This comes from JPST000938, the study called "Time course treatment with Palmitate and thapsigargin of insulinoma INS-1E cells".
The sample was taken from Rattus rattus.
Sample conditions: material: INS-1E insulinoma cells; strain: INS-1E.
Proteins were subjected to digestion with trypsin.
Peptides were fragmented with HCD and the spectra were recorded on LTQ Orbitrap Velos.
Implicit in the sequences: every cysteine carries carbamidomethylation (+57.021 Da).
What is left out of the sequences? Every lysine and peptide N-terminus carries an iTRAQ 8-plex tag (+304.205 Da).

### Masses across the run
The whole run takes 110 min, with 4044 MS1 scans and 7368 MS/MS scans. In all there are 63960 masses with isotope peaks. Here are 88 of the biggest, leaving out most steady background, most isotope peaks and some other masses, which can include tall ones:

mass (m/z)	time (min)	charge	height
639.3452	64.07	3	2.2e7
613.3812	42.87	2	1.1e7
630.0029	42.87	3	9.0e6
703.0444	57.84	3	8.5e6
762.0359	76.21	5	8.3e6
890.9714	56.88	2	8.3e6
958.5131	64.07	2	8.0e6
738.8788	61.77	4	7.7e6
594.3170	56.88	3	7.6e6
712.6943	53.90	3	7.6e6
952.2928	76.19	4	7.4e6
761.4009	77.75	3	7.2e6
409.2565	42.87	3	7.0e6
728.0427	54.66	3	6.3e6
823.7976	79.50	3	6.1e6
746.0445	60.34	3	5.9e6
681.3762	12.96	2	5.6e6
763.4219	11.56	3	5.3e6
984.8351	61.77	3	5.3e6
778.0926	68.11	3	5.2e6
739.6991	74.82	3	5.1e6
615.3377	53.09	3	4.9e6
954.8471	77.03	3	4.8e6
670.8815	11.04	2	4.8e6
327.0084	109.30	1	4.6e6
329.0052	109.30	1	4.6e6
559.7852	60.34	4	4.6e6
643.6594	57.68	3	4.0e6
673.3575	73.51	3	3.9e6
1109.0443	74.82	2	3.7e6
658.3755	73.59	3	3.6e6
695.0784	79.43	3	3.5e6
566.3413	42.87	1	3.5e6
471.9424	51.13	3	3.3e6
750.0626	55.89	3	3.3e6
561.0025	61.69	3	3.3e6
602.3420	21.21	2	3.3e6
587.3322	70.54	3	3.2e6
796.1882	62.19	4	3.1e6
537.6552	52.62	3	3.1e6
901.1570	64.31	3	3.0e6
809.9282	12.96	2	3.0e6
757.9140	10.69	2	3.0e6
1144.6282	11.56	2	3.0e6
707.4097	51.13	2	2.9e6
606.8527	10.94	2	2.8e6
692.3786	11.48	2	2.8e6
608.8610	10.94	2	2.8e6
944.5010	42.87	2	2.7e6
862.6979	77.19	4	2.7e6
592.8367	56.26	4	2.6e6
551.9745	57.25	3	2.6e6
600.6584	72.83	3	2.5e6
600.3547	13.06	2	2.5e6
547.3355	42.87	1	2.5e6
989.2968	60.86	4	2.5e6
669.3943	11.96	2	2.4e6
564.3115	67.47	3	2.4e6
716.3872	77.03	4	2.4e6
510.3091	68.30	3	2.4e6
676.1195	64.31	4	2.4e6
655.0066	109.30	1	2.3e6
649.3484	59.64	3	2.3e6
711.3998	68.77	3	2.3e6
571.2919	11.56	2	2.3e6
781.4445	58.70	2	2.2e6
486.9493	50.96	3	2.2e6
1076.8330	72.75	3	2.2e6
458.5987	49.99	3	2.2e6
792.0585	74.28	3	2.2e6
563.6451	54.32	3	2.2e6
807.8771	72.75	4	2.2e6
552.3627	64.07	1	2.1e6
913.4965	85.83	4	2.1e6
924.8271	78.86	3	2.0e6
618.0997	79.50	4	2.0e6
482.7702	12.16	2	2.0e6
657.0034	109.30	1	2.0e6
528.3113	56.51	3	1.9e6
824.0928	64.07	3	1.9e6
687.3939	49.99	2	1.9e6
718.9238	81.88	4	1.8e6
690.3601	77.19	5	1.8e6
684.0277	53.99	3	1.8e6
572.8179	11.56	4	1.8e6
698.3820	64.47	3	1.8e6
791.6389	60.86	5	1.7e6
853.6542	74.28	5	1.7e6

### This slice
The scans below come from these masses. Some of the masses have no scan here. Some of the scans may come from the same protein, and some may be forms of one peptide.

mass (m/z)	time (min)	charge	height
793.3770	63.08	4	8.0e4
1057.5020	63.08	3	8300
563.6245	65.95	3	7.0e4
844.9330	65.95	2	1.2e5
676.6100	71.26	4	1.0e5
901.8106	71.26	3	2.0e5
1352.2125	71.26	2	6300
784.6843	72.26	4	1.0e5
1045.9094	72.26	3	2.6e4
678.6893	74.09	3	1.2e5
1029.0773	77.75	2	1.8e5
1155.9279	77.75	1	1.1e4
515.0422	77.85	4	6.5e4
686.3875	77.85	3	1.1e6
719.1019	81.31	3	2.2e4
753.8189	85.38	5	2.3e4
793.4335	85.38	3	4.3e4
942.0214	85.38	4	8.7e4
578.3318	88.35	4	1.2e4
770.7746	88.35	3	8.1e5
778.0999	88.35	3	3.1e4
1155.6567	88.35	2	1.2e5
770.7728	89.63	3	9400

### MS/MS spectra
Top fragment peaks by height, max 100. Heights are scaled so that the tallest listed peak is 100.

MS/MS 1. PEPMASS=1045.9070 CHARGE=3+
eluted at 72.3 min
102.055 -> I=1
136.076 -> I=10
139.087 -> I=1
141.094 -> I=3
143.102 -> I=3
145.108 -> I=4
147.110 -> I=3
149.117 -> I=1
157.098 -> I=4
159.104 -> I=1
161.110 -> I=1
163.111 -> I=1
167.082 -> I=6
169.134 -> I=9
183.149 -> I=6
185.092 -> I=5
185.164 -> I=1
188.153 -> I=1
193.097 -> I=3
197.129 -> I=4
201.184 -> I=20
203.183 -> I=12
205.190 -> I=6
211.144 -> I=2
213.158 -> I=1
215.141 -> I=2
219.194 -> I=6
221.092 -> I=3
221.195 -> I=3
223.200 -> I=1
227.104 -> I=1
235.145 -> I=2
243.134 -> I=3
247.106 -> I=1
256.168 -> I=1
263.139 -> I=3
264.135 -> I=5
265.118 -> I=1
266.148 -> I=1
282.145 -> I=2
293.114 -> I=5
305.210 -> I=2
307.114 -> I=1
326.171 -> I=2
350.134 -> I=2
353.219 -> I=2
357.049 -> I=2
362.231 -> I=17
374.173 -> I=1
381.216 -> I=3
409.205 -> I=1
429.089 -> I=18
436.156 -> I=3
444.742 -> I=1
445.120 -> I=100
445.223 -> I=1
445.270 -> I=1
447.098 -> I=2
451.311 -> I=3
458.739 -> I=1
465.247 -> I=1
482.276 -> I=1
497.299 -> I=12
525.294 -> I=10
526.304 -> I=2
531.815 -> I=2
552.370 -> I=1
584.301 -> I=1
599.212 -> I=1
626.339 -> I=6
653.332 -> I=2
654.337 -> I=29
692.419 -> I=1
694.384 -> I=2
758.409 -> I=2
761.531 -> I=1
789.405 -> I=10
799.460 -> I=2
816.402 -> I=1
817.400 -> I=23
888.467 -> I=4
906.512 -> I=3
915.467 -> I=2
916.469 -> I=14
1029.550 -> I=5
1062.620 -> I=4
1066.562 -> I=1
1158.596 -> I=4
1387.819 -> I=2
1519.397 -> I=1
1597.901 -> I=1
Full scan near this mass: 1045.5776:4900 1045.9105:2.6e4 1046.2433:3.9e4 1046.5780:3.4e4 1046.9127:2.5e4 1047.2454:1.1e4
Matched peaks:
imm. E 102.055
imm. Y 136.076
int. PSP-H2O 264.135
int. PSP 282.145
cleaved tag 305.210
int. PLD 326.171
b1 362.231
int. PSPV 381.216
y1 451.311
int. PLDR 482.276
a2 497.299
b2 525.294
b2 iso1 526.304
y6²⁺ 531.815
y2 552.370
a3 626.339
b3 654.337
y9²⁺ 694.384
a4 789.405
y11²⁺ 799.460
b4 817.400
a5 888.467
y5 906.512
b5 916.469
b6 1029.550
y6 1062.620
b7 1158.596
y11 1597.901
Peptide candidates:
- GYEYVLEPSPVPLPLDRPQETK (prob. 0.99)
From: RCC1 like (Rcc1l, A0ABK0M5M7, Rattus norvegicus)

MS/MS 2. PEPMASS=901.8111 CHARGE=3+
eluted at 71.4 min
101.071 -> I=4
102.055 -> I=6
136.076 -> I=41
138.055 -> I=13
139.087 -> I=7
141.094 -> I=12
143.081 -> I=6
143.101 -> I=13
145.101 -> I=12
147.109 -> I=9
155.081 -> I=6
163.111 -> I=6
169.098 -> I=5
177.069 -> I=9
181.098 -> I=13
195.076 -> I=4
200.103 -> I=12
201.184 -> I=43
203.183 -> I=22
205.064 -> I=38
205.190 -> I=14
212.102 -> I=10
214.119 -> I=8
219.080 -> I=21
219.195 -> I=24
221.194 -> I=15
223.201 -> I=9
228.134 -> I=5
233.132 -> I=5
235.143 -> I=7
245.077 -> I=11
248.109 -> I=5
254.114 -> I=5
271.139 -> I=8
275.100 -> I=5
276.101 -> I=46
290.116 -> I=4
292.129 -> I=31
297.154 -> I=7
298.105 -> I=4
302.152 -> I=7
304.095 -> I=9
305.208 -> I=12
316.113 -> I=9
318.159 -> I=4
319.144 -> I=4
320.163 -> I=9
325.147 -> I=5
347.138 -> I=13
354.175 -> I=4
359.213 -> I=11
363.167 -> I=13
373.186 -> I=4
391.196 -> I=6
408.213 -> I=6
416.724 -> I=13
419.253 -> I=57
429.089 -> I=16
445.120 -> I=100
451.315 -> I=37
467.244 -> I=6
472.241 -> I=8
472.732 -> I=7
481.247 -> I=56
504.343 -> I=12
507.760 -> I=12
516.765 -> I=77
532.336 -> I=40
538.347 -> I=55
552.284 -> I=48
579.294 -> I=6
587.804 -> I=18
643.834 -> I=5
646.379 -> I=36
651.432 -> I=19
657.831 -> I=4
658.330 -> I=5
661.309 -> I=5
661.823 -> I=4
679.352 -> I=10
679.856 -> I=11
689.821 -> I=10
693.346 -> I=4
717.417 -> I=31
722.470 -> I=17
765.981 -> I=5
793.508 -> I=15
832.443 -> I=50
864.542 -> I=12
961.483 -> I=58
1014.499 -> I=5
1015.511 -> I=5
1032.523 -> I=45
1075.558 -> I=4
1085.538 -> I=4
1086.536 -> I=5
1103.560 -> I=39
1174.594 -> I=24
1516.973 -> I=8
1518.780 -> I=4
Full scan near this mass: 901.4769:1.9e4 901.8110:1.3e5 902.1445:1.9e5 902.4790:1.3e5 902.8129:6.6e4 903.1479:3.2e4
Matched peaks:
imm. Q 101.071
imm. E 102.055
imm. Y 136.076
int. AAA 214.119
int. GAV 228.134
int. QAA 271.139
int. AM(+15.99)G 276.101
int. AAM(+15.99) 290.116
int. ADE-H2O 298.105
cleaved tag 305.208
int. ADE 316.113
int. AAM(+15.99)G 347.138
int. YQA 363.167
int. VYQ 391.196
b1 419.253
y1 451.315
a2 504.343
b2 532.336
y2 538.347
b3 646.379
y3 651.432
b4 717.417
y4 722.470
y5 793.508
b5 832.443
y6 864.542
b6 961.483
b7 1032.523
a8 1075.558
b8-H2O 1085.538
y19²⁺ 1086.536
b8 1103.560
b9 1174.594
Peptide candidates:
- NINADEAAAM(+15.99)GAVYQAAALSK (prob. 0.99)
From: Hypoxia up-regulated protein 1 (Hyou1, Q63617, Rattus norvegicus)

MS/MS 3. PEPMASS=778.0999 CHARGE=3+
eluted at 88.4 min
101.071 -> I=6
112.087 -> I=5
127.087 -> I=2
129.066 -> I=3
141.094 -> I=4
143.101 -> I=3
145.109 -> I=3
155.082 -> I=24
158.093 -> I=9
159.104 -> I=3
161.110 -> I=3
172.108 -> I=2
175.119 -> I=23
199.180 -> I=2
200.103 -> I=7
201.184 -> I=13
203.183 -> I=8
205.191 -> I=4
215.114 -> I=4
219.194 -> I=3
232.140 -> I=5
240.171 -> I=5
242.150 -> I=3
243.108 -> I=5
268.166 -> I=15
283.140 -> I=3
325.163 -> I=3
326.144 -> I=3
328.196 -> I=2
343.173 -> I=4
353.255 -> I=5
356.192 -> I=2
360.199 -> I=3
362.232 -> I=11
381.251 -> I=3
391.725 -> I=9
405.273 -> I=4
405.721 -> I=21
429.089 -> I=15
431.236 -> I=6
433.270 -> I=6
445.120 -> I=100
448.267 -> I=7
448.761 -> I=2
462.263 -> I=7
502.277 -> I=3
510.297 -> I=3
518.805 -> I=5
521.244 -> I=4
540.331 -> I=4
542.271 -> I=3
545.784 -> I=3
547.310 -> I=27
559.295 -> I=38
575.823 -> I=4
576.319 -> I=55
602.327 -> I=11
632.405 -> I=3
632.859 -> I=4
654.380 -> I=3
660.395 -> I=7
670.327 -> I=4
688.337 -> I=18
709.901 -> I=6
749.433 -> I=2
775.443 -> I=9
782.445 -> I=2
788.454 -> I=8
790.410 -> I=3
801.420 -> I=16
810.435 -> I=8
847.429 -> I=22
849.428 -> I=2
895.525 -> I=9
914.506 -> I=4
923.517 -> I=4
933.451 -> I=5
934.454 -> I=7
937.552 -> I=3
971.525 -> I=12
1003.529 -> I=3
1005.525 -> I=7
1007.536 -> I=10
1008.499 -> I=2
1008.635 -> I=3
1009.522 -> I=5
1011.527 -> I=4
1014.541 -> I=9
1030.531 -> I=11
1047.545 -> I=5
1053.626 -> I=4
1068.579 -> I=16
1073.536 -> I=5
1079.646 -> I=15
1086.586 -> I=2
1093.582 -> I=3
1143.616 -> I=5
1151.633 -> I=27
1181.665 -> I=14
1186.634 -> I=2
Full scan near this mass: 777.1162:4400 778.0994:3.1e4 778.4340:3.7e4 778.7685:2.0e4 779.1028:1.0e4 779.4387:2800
Matched peaks:
imm. Q 101.071
imm. R-NH3 112.087
y1-NH3 158.093
y1 175.119
int. GAA 200.103
y2-NH3 215.114
y2 232.140
int. LPG 268.166
y3-NH3 343.173
int. NIQ 356.192
y3 360.199
b1 362.232
int. LPGI 381.251
a2 405.273
y4 431.236
b2 433.270
y5 502.277
int. PGIIE 510.297
y6-NH3 542.271
b3 547.310
y6 559.295
a4 632.405
b4 660.395
y7-H2O 670.327
y7 688.337
b5 788.454
y8 801.420
y9 914.506
y10 971.525
y11 1068.579
b8 1151.633
y12 1181.665
Peptide candidates:
- GANIQLLDLPGIIEGAAQGR with a sodium ion in place of a proton (+21.982 Da) (unlocalised) (prob. 0.90)
From: Developmentally-regulated GTP-binding protein 2 (Drg2, A6HF46, Rattus norvegicus)

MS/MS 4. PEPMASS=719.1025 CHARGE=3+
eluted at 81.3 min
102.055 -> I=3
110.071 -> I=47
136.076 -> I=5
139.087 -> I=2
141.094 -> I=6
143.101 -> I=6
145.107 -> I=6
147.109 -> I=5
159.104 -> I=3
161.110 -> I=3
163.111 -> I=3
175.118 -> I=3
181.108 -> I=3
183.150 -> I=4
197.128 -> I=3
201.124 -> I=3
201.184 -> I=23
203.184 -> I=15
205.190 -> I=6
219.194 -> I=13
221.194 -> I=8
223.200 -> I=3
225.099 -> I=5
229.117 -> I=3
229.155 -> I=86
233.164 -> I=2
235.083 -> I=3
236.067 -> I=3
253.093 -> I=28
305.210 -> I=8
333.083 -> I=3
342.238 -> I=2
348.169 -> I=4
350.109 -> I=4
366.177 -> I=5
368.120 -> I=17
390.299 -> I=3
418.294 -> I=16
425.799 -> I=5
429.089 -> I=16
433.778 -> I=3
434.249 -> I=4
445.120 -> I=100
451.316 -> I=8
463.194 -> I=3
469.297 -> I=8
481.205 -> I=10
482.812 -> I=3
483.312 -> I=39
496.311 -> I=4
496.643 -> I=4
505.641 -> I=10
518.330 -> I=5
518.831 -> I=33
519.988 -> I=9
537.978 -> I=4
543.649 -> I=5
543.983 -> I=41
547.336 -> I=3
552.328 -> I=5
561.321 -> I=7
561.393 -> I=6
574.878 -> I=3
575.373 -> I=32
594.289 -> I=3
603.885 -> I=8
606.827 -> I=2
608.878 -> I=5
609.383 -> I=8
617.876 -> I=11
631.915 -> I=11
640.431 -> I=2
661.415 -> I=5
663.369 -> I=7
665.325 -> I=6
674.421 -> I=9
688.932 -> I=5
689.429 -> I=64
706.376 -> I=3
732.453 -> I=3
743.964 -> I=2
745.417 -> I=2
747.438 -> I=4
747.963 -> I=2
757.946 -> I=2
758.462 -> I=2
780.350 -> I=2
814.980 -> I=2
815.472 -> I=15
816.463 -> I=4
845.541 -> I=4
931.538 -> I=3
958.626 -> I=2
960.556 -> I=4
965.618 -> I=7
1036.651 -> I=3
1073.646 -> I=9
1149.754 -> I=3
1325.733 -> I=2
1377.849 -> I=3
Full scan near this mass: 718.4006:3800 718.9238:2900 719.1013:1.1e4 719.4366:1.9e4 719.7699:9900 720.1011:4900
Matched peaks:
imm. H 110.071
y2 229.155
cleaved tag 305.210
y3 342.238
int. LDH 366.177
int. DHD 368.120
a1 390.299
b1 418.294
b2²⁺ 425.799
int. LDHD 481.205
b3²⁺ 483.312
b4²⁺ 518.831
b5²⁺ 575.373
b6²⁺ 631.915
b7²⁺ 689.429
int. KDAL 732.453
b9²⁺ 815.472
b3 965.618
b4 1036.651
b5 1149.754
b7 1377.849
Peptide candidates:
- LKDALLDHDLALPL (prob. 0.99)
From: THO complex subunit 2 (Thoc2, A0A0G2K8V3, Rattus norvegicus)

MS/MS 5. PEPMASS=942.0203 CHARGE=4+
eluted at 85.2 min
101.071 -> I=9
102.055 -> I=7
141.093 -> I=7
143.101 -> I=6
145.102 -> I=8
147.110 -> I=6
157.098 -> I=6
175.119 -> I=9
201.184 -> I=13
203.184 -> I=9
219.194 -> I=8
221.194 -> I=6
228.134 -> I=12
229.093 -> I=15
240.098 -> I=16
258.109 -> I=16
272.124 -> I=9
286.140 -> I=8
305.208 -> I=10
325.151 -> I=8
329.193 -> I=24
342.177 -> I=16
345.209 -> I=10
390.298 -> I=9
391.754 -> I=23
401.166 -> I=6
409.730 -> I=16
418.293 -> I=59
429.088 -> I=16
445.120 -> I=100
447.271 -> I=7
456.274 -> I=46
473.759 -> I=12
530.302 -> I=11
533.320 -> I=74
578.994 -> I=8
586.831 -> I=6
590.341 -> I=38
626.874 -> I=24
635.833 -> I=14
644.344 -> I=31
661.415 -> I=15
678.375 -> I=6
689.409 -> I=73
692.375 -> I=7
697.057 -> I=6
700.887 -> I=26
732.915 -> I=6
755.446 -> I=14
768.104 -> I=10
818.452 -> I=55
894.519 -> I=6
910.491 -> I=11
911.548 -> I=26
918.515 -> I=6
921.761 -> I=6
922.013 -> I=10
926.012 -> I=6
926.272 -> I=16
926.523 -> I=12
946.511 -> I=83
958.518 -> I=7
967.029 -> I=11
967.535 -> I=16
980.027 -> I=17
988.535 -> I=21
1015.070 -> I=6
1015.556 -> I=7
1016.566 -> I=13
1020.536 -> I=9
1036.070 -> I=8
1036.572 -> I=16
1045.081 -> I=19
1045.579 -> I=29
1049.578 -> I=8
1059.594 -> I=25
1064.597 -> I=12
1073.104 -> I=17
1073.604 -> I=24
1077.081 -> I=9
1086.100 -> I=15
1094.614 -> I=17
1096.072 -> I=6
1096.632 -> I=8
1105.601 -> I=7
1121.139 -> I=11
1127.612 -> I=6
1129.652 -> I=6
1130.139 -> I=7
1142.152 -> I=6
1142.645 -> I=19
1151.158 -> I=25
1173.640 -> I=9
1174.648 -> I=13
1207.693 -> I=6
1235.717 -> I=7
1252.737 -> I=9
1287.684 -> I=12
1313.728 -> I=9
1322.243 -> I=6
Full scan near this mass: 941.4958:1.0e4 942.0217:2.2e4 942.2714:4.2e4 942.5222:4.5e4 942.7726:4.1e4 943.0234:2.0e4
Matched peaks:
imm. Q 101.071
imm. E 102.055
int. GV 157.098
y1 175.119
int. LN 228.134
int. NN 229.093
int. EQ-H2O 240.098
int. EQ 258.109
int. DGV 272.124
int. GVE 286.140
cleaved tag 305.208
y3 329.193
int. LNN 342.177
a1 390.298
y7²⁺ 391.754
int. DGVE 401.166
b1 418.293
y8-H2O²⁺ 447.271
y8²⁺ 456.274
b2 533.320
y15³⁺ 578.994
b3 590.341
y11²⁺ 626.874
a4 661.415
b4 689.409
y13²⁺ 732.915
b5 818.452
y8-NH3 894.519
y8 911.548
y16²⁺ 918.515
p-CH4SO⁴⁺ 926.012
p-CH4SO⁴⁺ iso1 926.272
p-CH4SO⁴⁺ iso2 926.523
b6 946.511
y18-CH4SO²⁺ 988.535
y18²⁺ 1020.536
y19-CH4SO²⁺ 1045.081
y19-CH4SO²⁺ iso1 1045.579
b7 1059.594
y19²⁺ 1077.081
b8 1173.640
y21-NH3²⁺ 1174.648
y11-NH3 1235.717
y11 1252.737
b9 1287.684
b21²⁺ 1313.728
Peptide candidates:
- IDGVEQLNNILVIGM(+15.99)TNRPDLIDEALLRPGR (prob. 0.99)
From: Vesicle-fusing ATPase (Nsf, Q9QUL6, Rattus norvegicus)

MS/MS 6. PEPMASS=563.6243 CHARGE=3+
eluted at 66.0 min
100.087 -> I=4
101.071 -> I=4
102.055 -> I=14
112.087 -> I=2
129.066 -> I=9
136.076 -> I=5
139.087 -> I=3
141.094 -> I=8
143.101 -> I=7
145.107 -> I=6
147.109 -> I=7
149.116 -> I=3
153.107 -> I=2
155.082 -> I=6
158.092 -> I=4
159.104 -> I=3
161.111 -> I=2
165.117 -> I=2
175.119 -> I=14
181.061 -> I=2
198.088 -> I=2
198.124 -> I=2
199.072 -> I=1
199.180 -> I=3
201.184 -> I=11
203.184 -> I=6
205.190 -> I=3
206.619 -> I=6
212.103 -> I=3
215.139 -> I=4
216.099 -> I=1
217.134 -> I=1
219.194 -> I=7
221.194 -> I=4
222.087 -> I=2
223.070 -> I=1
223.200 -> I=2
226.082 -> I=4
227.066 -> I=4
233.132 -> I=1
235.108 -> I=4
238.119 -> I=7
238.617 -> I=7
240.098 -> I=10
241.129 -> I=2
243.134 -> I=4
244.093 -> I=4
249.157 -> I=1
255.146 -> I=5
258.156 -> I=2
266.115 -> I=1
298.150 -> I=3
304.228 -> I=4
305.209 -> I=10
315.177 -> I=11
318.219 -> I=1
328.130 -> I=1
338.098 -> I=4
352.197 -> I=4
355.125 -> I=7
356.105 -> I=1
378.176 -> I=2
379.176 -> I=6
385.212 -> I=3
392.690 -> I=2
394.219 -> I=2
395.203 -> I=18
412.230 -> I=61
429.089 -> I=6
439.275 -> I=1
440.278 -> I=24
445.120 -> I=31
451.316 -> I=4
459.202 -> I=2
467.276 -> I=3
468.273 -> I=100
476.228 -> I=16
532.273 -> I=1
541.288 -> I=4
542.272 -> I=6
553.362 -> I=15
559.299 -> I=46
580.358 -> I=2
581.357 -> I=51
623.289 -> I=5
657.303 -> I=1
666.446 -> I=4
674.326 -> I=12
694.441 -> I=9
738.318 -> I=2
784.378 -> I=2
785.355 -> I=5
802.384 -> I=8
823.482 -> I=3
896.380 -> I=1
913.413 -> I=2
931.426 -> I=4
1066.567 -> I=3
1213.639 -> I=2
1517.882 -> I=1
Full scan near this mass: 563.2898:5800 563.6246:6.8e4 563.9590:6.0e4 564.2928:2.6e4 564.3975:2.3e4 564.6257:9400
Matched peaks:
imm. Q 101.071
imm. E 102.055
imm. R-NH3 112.087
imm. Y 136.076
y1-NH3 158.092
y1 175.119
y4-CH4SO²⁺ 206.619
y4²⁺ 238.617
y2-CH4SO 258.156
cleaved tag 305.209
y3-CH4SO 315.177
y3 379.176
y4-CH4SO 412.230
a1 440.278
y4-NH3 459.202
b1 468.273
y4 476.228
a2 553.362
y5-CH4SO 559.299
b2 581.357
y5 623.289
a3 666.446
y6-CH4SO 674.326
b3 694.441
y6 738.318
y7-CH4SO 802.384
b4 823.482
y8-CH4SO 931.426
b6 1066.567
b7 1213.639
Peptide candidates:
- YLLEQDFPGM(+15.99)R (prob. 0.99)
From: EH domain-containing protein 3 (Ehd3, Q8R491, Rattus norvegicus)

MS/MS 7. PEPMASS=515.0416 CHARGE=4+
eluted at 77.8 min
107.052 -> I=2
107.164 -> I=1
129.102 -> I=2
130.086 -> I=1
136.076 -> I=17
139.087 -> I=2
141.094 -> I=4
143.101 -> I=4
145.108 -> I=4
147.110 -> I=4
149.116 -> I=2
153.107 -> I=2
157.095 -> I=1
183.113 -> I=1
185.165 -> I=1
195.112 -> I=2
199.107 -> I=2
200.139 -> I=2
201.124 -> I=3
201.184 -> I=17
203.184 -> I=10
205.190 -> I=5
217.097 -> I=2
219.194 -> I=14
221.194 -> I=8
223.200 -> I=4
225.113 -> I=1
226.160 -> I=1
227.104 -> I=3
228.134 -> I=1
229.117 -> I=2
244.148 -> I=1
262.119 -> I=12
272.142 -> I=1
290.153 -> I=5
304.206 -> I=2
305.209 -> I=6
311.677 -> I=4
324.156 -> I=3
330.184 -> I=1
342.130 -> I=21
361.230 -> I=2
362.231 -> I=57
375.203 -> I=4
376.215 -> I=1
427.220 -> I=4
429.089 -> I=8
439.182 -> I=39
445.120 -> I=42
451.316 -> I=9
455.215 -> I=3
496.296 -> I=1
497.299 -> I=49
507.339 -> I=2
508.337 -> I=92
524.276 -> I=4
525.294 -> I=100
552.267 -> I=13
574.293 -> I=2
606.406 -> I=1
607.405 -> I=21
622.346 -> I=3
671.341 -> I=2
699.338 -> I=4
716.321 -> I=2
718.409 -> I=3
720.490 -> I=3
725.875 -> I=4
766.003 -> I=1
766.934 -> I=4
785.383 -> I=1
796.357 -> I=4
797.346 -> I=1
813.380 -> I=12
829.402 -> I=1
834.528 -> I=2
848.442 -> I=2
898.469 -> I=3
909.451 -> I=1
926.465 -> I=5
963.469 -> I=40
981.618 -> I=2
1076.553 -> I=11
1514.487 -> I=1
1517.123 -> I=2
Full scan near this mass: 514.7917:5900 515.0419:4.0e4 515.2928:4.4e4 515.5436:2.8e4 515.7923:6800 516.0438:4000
Matched peaks:
int. VG-CO 129.102
imm. Y 136.076
int. VG 157.095
int. PP 195.112
int. PE-CO 199.107
int. NL-CO 200.139
int. DI-CO 201.124
y1²⁺ 226.160
int. PE 227.104
int. NL 228.134
int. DI 229.117
int. FN 262.119
y3²⁺ 304.206
cleaved tag 305.209
int. PPE 324.156
int. PED 342.130
b1 362.231
int. IFN 375.203
int. PPED 439.182
y1 451.316
int. PEDI 455.215
a2 497.299
y2 508.337
b2 525.294
int. PPEDI 552.267
y3 607.405
b3 622.346
int. PPEDIF 699.338
int. PEDIFN 716.321
y10²⁺ 718.409
y4 720.490
y11²⁺ 766.934
y5 834.528
b5 848.442
b6 963.469
b7 1076.553
Peptide candidates:
- GYPPEDIFNLVGK (prob. 0.99)
From: N-acetylneuraminate-9-phosphate synthase (Nans, A0A8I6GKW3, Rattus norvegicus)

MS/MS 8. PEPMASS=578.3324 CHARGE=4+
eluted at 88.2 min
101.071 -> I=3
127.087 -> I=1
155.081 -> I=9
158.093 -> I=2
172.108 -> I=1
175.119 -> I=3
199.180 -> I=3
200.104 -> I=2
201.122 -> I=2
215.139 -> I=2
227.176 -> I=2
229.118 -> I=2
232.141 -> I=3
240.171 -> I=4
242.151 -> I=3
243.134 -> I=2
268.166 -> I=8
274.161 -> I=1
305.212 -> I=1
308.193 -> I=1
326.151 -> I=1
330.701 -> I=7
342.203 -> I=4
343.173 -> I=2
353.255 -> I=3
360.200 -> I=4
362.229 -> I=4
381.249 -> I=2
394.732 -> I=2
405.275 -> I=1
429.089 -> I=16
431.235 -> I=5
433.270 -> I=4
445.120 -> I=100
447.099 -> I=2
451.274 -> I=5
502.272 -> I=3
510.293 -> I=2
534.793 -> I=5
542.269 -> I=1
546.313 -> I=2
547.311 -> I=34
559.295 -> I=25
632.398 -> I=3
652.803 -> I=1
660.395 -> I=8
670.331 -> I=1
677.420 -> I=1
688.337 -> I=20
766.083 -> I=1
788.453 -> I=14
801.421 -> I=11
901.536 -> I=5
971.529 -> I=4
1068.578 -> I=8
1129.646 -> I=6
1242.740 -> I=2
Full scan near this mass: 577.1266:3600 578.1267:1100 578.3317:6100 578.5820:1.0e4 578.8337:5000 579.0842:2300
Against scan 3, the neutral mass is about 21.98 Da lighter. Shared peaks include that scan's y3, y4, y5, y6, y7, y8, y10 and y11. Shifted by that mass: that scan's b8 to 1129.646.
Matched peaks:
imm. Q 101.071
int. PG-CO 127.087
int. PG 155.081
y1-NH3 158.093
int. AQ-CO 172.108
y1 175.119
int. LL-CO 199.180
int. AQ 200.104
int. LD-CO 201.122
int. IE-CO 215.139
int. LL 227.176
int. LD 229.118
y2 232.141
int. IQ 242.151
int. IE 243.134
int. LPG 268.166
cleaved tag 305.212
int. LLD 342.203
y3-NH3 343.173
y3 360.200
b1 362.229
int. LPGI 381.249
a2 405.275
y4 431.235
b2 433.270
y5 502.272
int. PGIIE 510.293
y11²⁺ 534.793
y6-NH3 542.269
b3 547.311
y6 559.295
a4 632.398
b4 660.395
y7-H2O 670.331
y7 688.337
b5 788.453
y8 801.421
b6 901.536
y10 971.529
y11 1068.578
b8 1129.646
b9 1242.740
Peptide candidates:
- GANIQLLDLPGIIEGAAQGR (prob. 0.99)
From: Developmentally-regulated GTP-binding protein 2 (Drg2, A6HF46, Rattus norvegicus)

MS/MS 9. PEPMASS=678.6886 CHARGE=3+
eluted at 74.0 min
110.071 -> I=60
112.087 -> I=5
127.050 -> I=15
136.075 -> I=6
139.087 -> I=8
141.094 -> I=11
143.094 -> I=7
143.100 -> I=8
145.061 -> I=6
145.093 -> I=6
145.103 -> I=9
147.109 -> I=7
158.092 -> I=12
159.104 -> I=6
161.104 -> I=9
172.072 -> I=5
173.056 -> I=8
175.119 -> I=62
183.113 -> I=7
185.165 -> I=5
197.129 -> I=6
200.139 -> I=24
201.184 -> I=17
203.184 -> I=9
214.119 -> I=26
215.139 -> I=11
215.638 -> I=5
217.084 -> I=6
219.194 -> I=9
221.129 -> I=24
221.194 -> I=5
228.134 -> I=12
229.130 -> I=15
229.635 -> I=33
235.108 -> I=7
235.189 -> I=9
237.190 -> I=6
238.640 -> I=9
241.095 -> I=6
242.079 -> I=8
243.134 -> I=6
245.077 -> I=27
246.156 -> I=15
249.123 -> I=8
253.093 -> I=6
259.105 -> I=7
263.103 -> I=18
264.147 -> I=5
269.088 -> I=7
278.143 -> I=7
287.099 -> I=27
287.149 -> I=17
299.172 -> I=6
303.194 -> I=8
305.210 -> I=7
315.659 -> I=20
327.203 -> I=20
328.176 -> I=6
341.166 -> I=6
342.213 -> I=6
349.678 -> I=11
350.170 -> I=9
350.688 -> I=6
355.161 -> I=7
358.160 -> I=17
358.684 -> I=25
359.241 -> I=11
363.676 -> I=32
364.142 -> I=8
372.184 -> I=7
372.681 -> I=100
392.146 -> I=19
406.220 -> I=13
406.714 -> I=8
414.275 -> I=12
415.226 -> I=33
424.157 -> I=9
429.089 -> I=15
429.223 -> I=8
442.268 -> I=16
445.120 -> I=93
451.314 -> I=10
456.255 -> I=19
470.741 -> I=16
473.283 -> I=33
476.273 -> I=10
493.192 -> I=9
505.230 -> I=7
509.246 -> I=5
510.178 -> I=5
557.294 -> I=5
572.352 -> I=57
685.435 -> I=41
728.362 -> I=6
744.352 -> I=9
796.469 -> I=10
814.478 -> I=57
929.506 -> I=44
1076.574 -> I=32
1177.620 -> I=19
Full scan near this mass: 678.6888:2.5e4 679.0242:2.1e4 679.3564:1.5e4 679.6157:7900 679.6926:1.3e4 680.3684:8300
Matched peaks: none
Peptide candidates: unidentified

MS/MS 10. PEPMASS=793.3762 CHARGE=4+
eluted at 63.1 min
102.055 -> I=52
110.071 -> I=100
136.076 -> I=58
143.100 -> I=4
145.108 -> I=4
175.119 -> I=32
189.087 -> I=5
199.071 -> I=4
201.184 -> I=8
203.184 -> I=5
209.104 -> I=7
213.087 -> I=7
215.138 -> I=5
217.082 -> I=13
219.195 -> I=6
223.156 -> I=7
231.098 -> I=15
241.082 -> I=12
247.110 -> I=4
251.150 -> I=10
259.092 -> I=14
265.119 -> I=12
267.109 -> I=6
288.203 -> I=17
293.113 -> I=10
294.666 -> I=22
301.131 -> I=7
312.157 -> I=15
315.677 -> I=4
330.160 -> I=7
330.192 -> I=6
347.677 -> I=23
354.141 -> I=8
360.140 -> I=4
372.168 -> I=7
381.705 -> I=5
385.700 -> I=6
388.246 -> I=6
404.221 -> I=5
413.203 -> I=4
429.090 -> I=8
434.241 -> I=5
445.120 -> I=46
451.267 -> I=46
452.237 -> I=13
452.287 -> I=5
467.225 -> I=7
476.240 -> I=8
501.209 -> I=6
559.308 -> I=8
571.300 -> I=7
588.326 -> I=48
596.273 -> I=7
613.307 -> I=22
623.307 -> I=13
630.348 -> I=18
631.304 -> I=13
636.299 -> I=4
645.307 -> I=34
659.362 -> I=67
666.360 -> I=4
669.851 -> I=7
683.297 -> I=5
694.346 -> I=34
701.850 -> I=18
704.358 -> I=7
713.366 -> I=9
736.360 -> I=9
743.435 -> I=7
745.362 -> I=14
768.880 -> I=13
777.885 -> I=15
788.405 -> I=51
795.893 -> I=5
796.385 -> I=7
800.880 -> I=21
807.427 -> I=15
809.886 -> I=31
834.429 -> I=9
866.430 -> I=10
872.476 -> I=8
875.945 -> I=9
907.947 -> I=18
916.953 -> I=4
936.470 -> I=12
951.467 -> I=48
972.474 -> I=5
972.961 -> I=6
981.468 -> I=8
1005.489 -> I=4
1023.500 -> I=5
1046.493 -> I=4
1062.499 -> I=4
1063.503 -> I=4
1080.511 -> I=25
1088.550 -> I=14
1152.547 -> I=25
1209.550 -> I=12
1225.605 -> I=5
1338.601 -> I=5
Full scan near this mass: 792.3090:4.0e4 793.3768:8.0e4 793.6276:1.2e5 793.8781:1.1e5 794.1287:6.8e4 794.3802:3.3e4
Matched peaks:
imm. E 102.055
imm. H 110.071
imm. Y 136.076
y1 175.119
int. ES-CO 189.087
int. ES-H2O 199.071
int. AH 209.104
int. TE-H2O 213.087
int. LT 215.138
int. ES 217.082
int. HL-CO 223.156
int. TE 231.098
int. EE-H2O 241.082
int. HL 251.150
int. EE 259.092
int. EY-CO 265.119
int. EH 267.109
y2 288.203
int. EY 293.113
y4²⁺ 294.666
int. HY 301.131
int. IES-H2O 312.157
int. IES 330.160
int. SEH 354.141
int. TEE 360.140
int. AHY 372.168
y6-H2O²⁺ 385.700
y3-NH3 434.241
y3 451.267
y7-H2O²⁺ 467.225
y7²⁺ 476.240
int. YEAH 501.209
b3-CH4SO 559.308
y4-NH3 571.300
y4 588.326
y9-H2O²⁺ 596.273
b3 623.307
b4-CH4SO 630.348
b9-H2O²⁺ 636.299
b9²⁺ 645.307
y5 659.362
a4 666.360
b4 694.346
b10²⁺ 701.850
b11-H2O²⁺ 736.360
b5-CH4SO 743.435
b11²⁺ 745.362
y6 788.405
b12-H2O²⁺ 800.880
b5 807.427
b12²⁺ 809.886
b13²⁺ 866.430
b6-CH4SO 872.476
b14-H2O²⁺ 907.947
b14²⁺ 916.953
b6 936.470
y7 951.467
b15-H2O²⁺ 972.474
b15-NH3²⁺ 972.961
b15²⁺ 981.468
b7-H2O 1005.489
b7 1023.500
y8-H2O 1062.499
y8-H2O iso1 1063.503
y8 1080.511
b8-CH4SO 1088.550
b8 1152.547
y9 1209.550
b9-CH4SO 1225.605
y10 1338.601
Peptide candidates:
- M(+15.99)GNAIESEHLSELTEEEYEAHYIR (prob. 0.99)
From: Sodium/hydrogen exchanger 8 (Slc9a8, Q4L208, Rattus norvegicus)

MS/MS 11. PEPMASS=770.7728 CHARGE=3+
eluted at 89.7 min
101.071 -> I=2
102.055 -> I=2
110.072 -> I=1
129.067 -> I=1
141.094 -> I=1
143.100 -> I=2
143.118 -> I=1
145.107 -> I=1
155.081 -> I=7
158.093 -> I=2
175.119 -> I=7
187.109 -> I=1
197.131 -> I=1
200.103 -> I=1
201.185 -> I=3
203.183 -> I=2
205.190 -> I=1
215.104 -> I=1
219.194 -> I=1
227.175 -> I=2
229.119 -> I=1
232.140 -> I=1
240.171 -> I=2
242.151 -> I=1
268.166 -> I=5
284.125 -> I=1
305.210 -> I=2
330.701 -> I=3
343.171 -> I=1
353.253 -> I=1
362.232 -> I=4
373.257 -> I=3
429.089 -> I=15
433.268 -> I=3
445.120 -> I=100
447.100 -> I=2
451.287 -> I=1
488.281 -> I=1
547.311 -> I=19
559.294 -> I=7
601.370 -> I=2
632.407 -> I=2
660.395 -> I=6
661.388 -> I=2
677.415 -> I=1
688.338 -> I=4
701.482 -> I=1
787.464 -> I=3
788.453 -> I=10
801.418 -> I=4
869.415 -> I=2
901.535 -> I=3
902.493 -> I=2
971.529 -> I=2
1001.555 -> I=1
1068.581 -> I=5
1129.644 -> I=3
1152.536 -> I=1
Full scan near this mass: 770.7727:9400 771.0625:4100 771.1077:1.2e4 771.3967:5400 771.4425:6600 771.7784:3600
The same neutral mass as scan 8, in a different charge state. Recurring here: that scan's b8, y1, y2, y6, y7, y8, y10 and y11.
Matched peaks:
imm. Q 101.071
imm. E 102.055
y1-NH3 158.093
y1 175.119
int. GAA 200.103
y2 232.140
int. LPG 268.166
cleaved tag 305.210
y3-NH3 343.171
b1 362.232
b2 433.268
b3 547.311
y6 559.294
a4 632.407
b4 660.395
b4 iso1 661.388
y7 688.338
b5 788.453
y8 801.418
b6 901.535
y10 971.529
y11 1068.581
b8 1129.644
Peptide candidates:
- GANIQLLDLPGIIEGAAQGR (prob. 0.99)
From: Developmentally-regulated GTP-binding protein 2 (Drg2, A6HF46, Rattus norvegicus)

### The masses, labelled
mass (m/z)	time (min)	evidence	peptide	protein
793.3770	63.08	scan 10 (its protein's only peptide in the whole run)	M(+15.99)GNAIESEHLSELTEEEYEAHYIR	Slc9a8 (rests on one peptide)
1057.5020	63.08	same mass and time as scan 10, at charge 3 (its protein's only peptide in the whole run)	M(+15.99)GNAIESEHLSELTEEEYEAHYIR	Slc9a8 (rests on one peptide)
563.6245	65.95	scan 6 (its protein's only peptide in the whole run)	YLLEQDFPGM(+15.99)R	Ehd3 (rests on one peptide)
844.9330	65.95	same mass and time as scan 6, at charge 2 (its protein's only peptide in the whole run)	YLLEQDFPGM(+15.99)R	Ehd3 (rests on one peptide)
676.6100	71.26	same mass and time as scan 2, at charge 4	NINADEAAAM(+15.99)GAVYQAAALSK	Hyou1
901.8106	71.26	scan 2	NINADEAAAM(+15.99)GAVYQAAALSK	Hyou1
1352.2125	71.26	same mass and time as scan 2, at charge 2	NINADEAAAM(+15.99)GAVYQAAALSK	Hyou1
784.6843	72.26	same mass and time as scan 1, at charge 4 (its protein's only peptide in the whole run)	GYEYVLEPSPVPLPLDRPQETK	Rcc1l (rests on one peptide)
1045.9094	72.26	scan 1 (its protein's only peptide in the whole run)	GYEYVLEPSPVPLPLDRPQETK	Rcc1l (rests on one peptide)
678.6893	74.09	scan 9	no label	-
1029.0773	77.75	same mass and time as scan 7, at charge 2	GYPPEDIFNLVGK	Nans
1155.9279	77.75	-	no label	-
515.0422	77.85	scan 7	GYPPEDIFNLVGK	Nans
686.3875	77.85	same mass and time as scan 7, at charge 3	GYPPEDIFNLVGK	Nans
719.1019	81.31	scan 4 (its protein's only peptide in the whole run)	LKDALLDHDLALPL	Thoc2 (rests on one peptide)
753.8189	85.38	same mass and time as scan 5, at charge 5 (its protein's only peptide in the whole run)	IDGVEQLNNILVIGM(+15.99)TNRPDLIDEALLRPGR	Nsf (rests on one peptide)
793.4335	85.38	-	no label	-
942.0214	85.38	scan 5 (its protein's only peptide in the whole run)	IDGVEQLNNILVIGM(+15.99)TNRPDLIDEALLRPGR	Nsf (rests on one peptide)
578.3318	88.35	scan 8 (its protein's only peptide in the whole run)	GANIQLLDLPGIIEGAAQGR	Drg2 (rests on one peptide)
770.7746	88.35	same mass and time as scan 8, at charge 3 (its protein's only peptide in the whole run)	GANIQLLDLPGIIEGAAQGR	Drg2 (rests on one peptide)
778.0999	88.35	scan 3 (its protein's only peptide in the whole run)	GANIQLLDLPGIIEGAAQGR with a sodium ion in place of a proton (+21.982 Da) (unlocalised)	Drg2 (rests on one peptide)
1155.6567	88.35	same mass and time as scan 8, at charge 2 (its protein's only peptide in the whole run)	GANIQLLDLPGIIEGAAQGR	Drg2 (rests on one peptide)
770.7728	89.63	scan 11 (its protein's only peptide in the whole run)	GANIQLLDLPGIIEGAAQGR	Drg2 (rests on one peptide)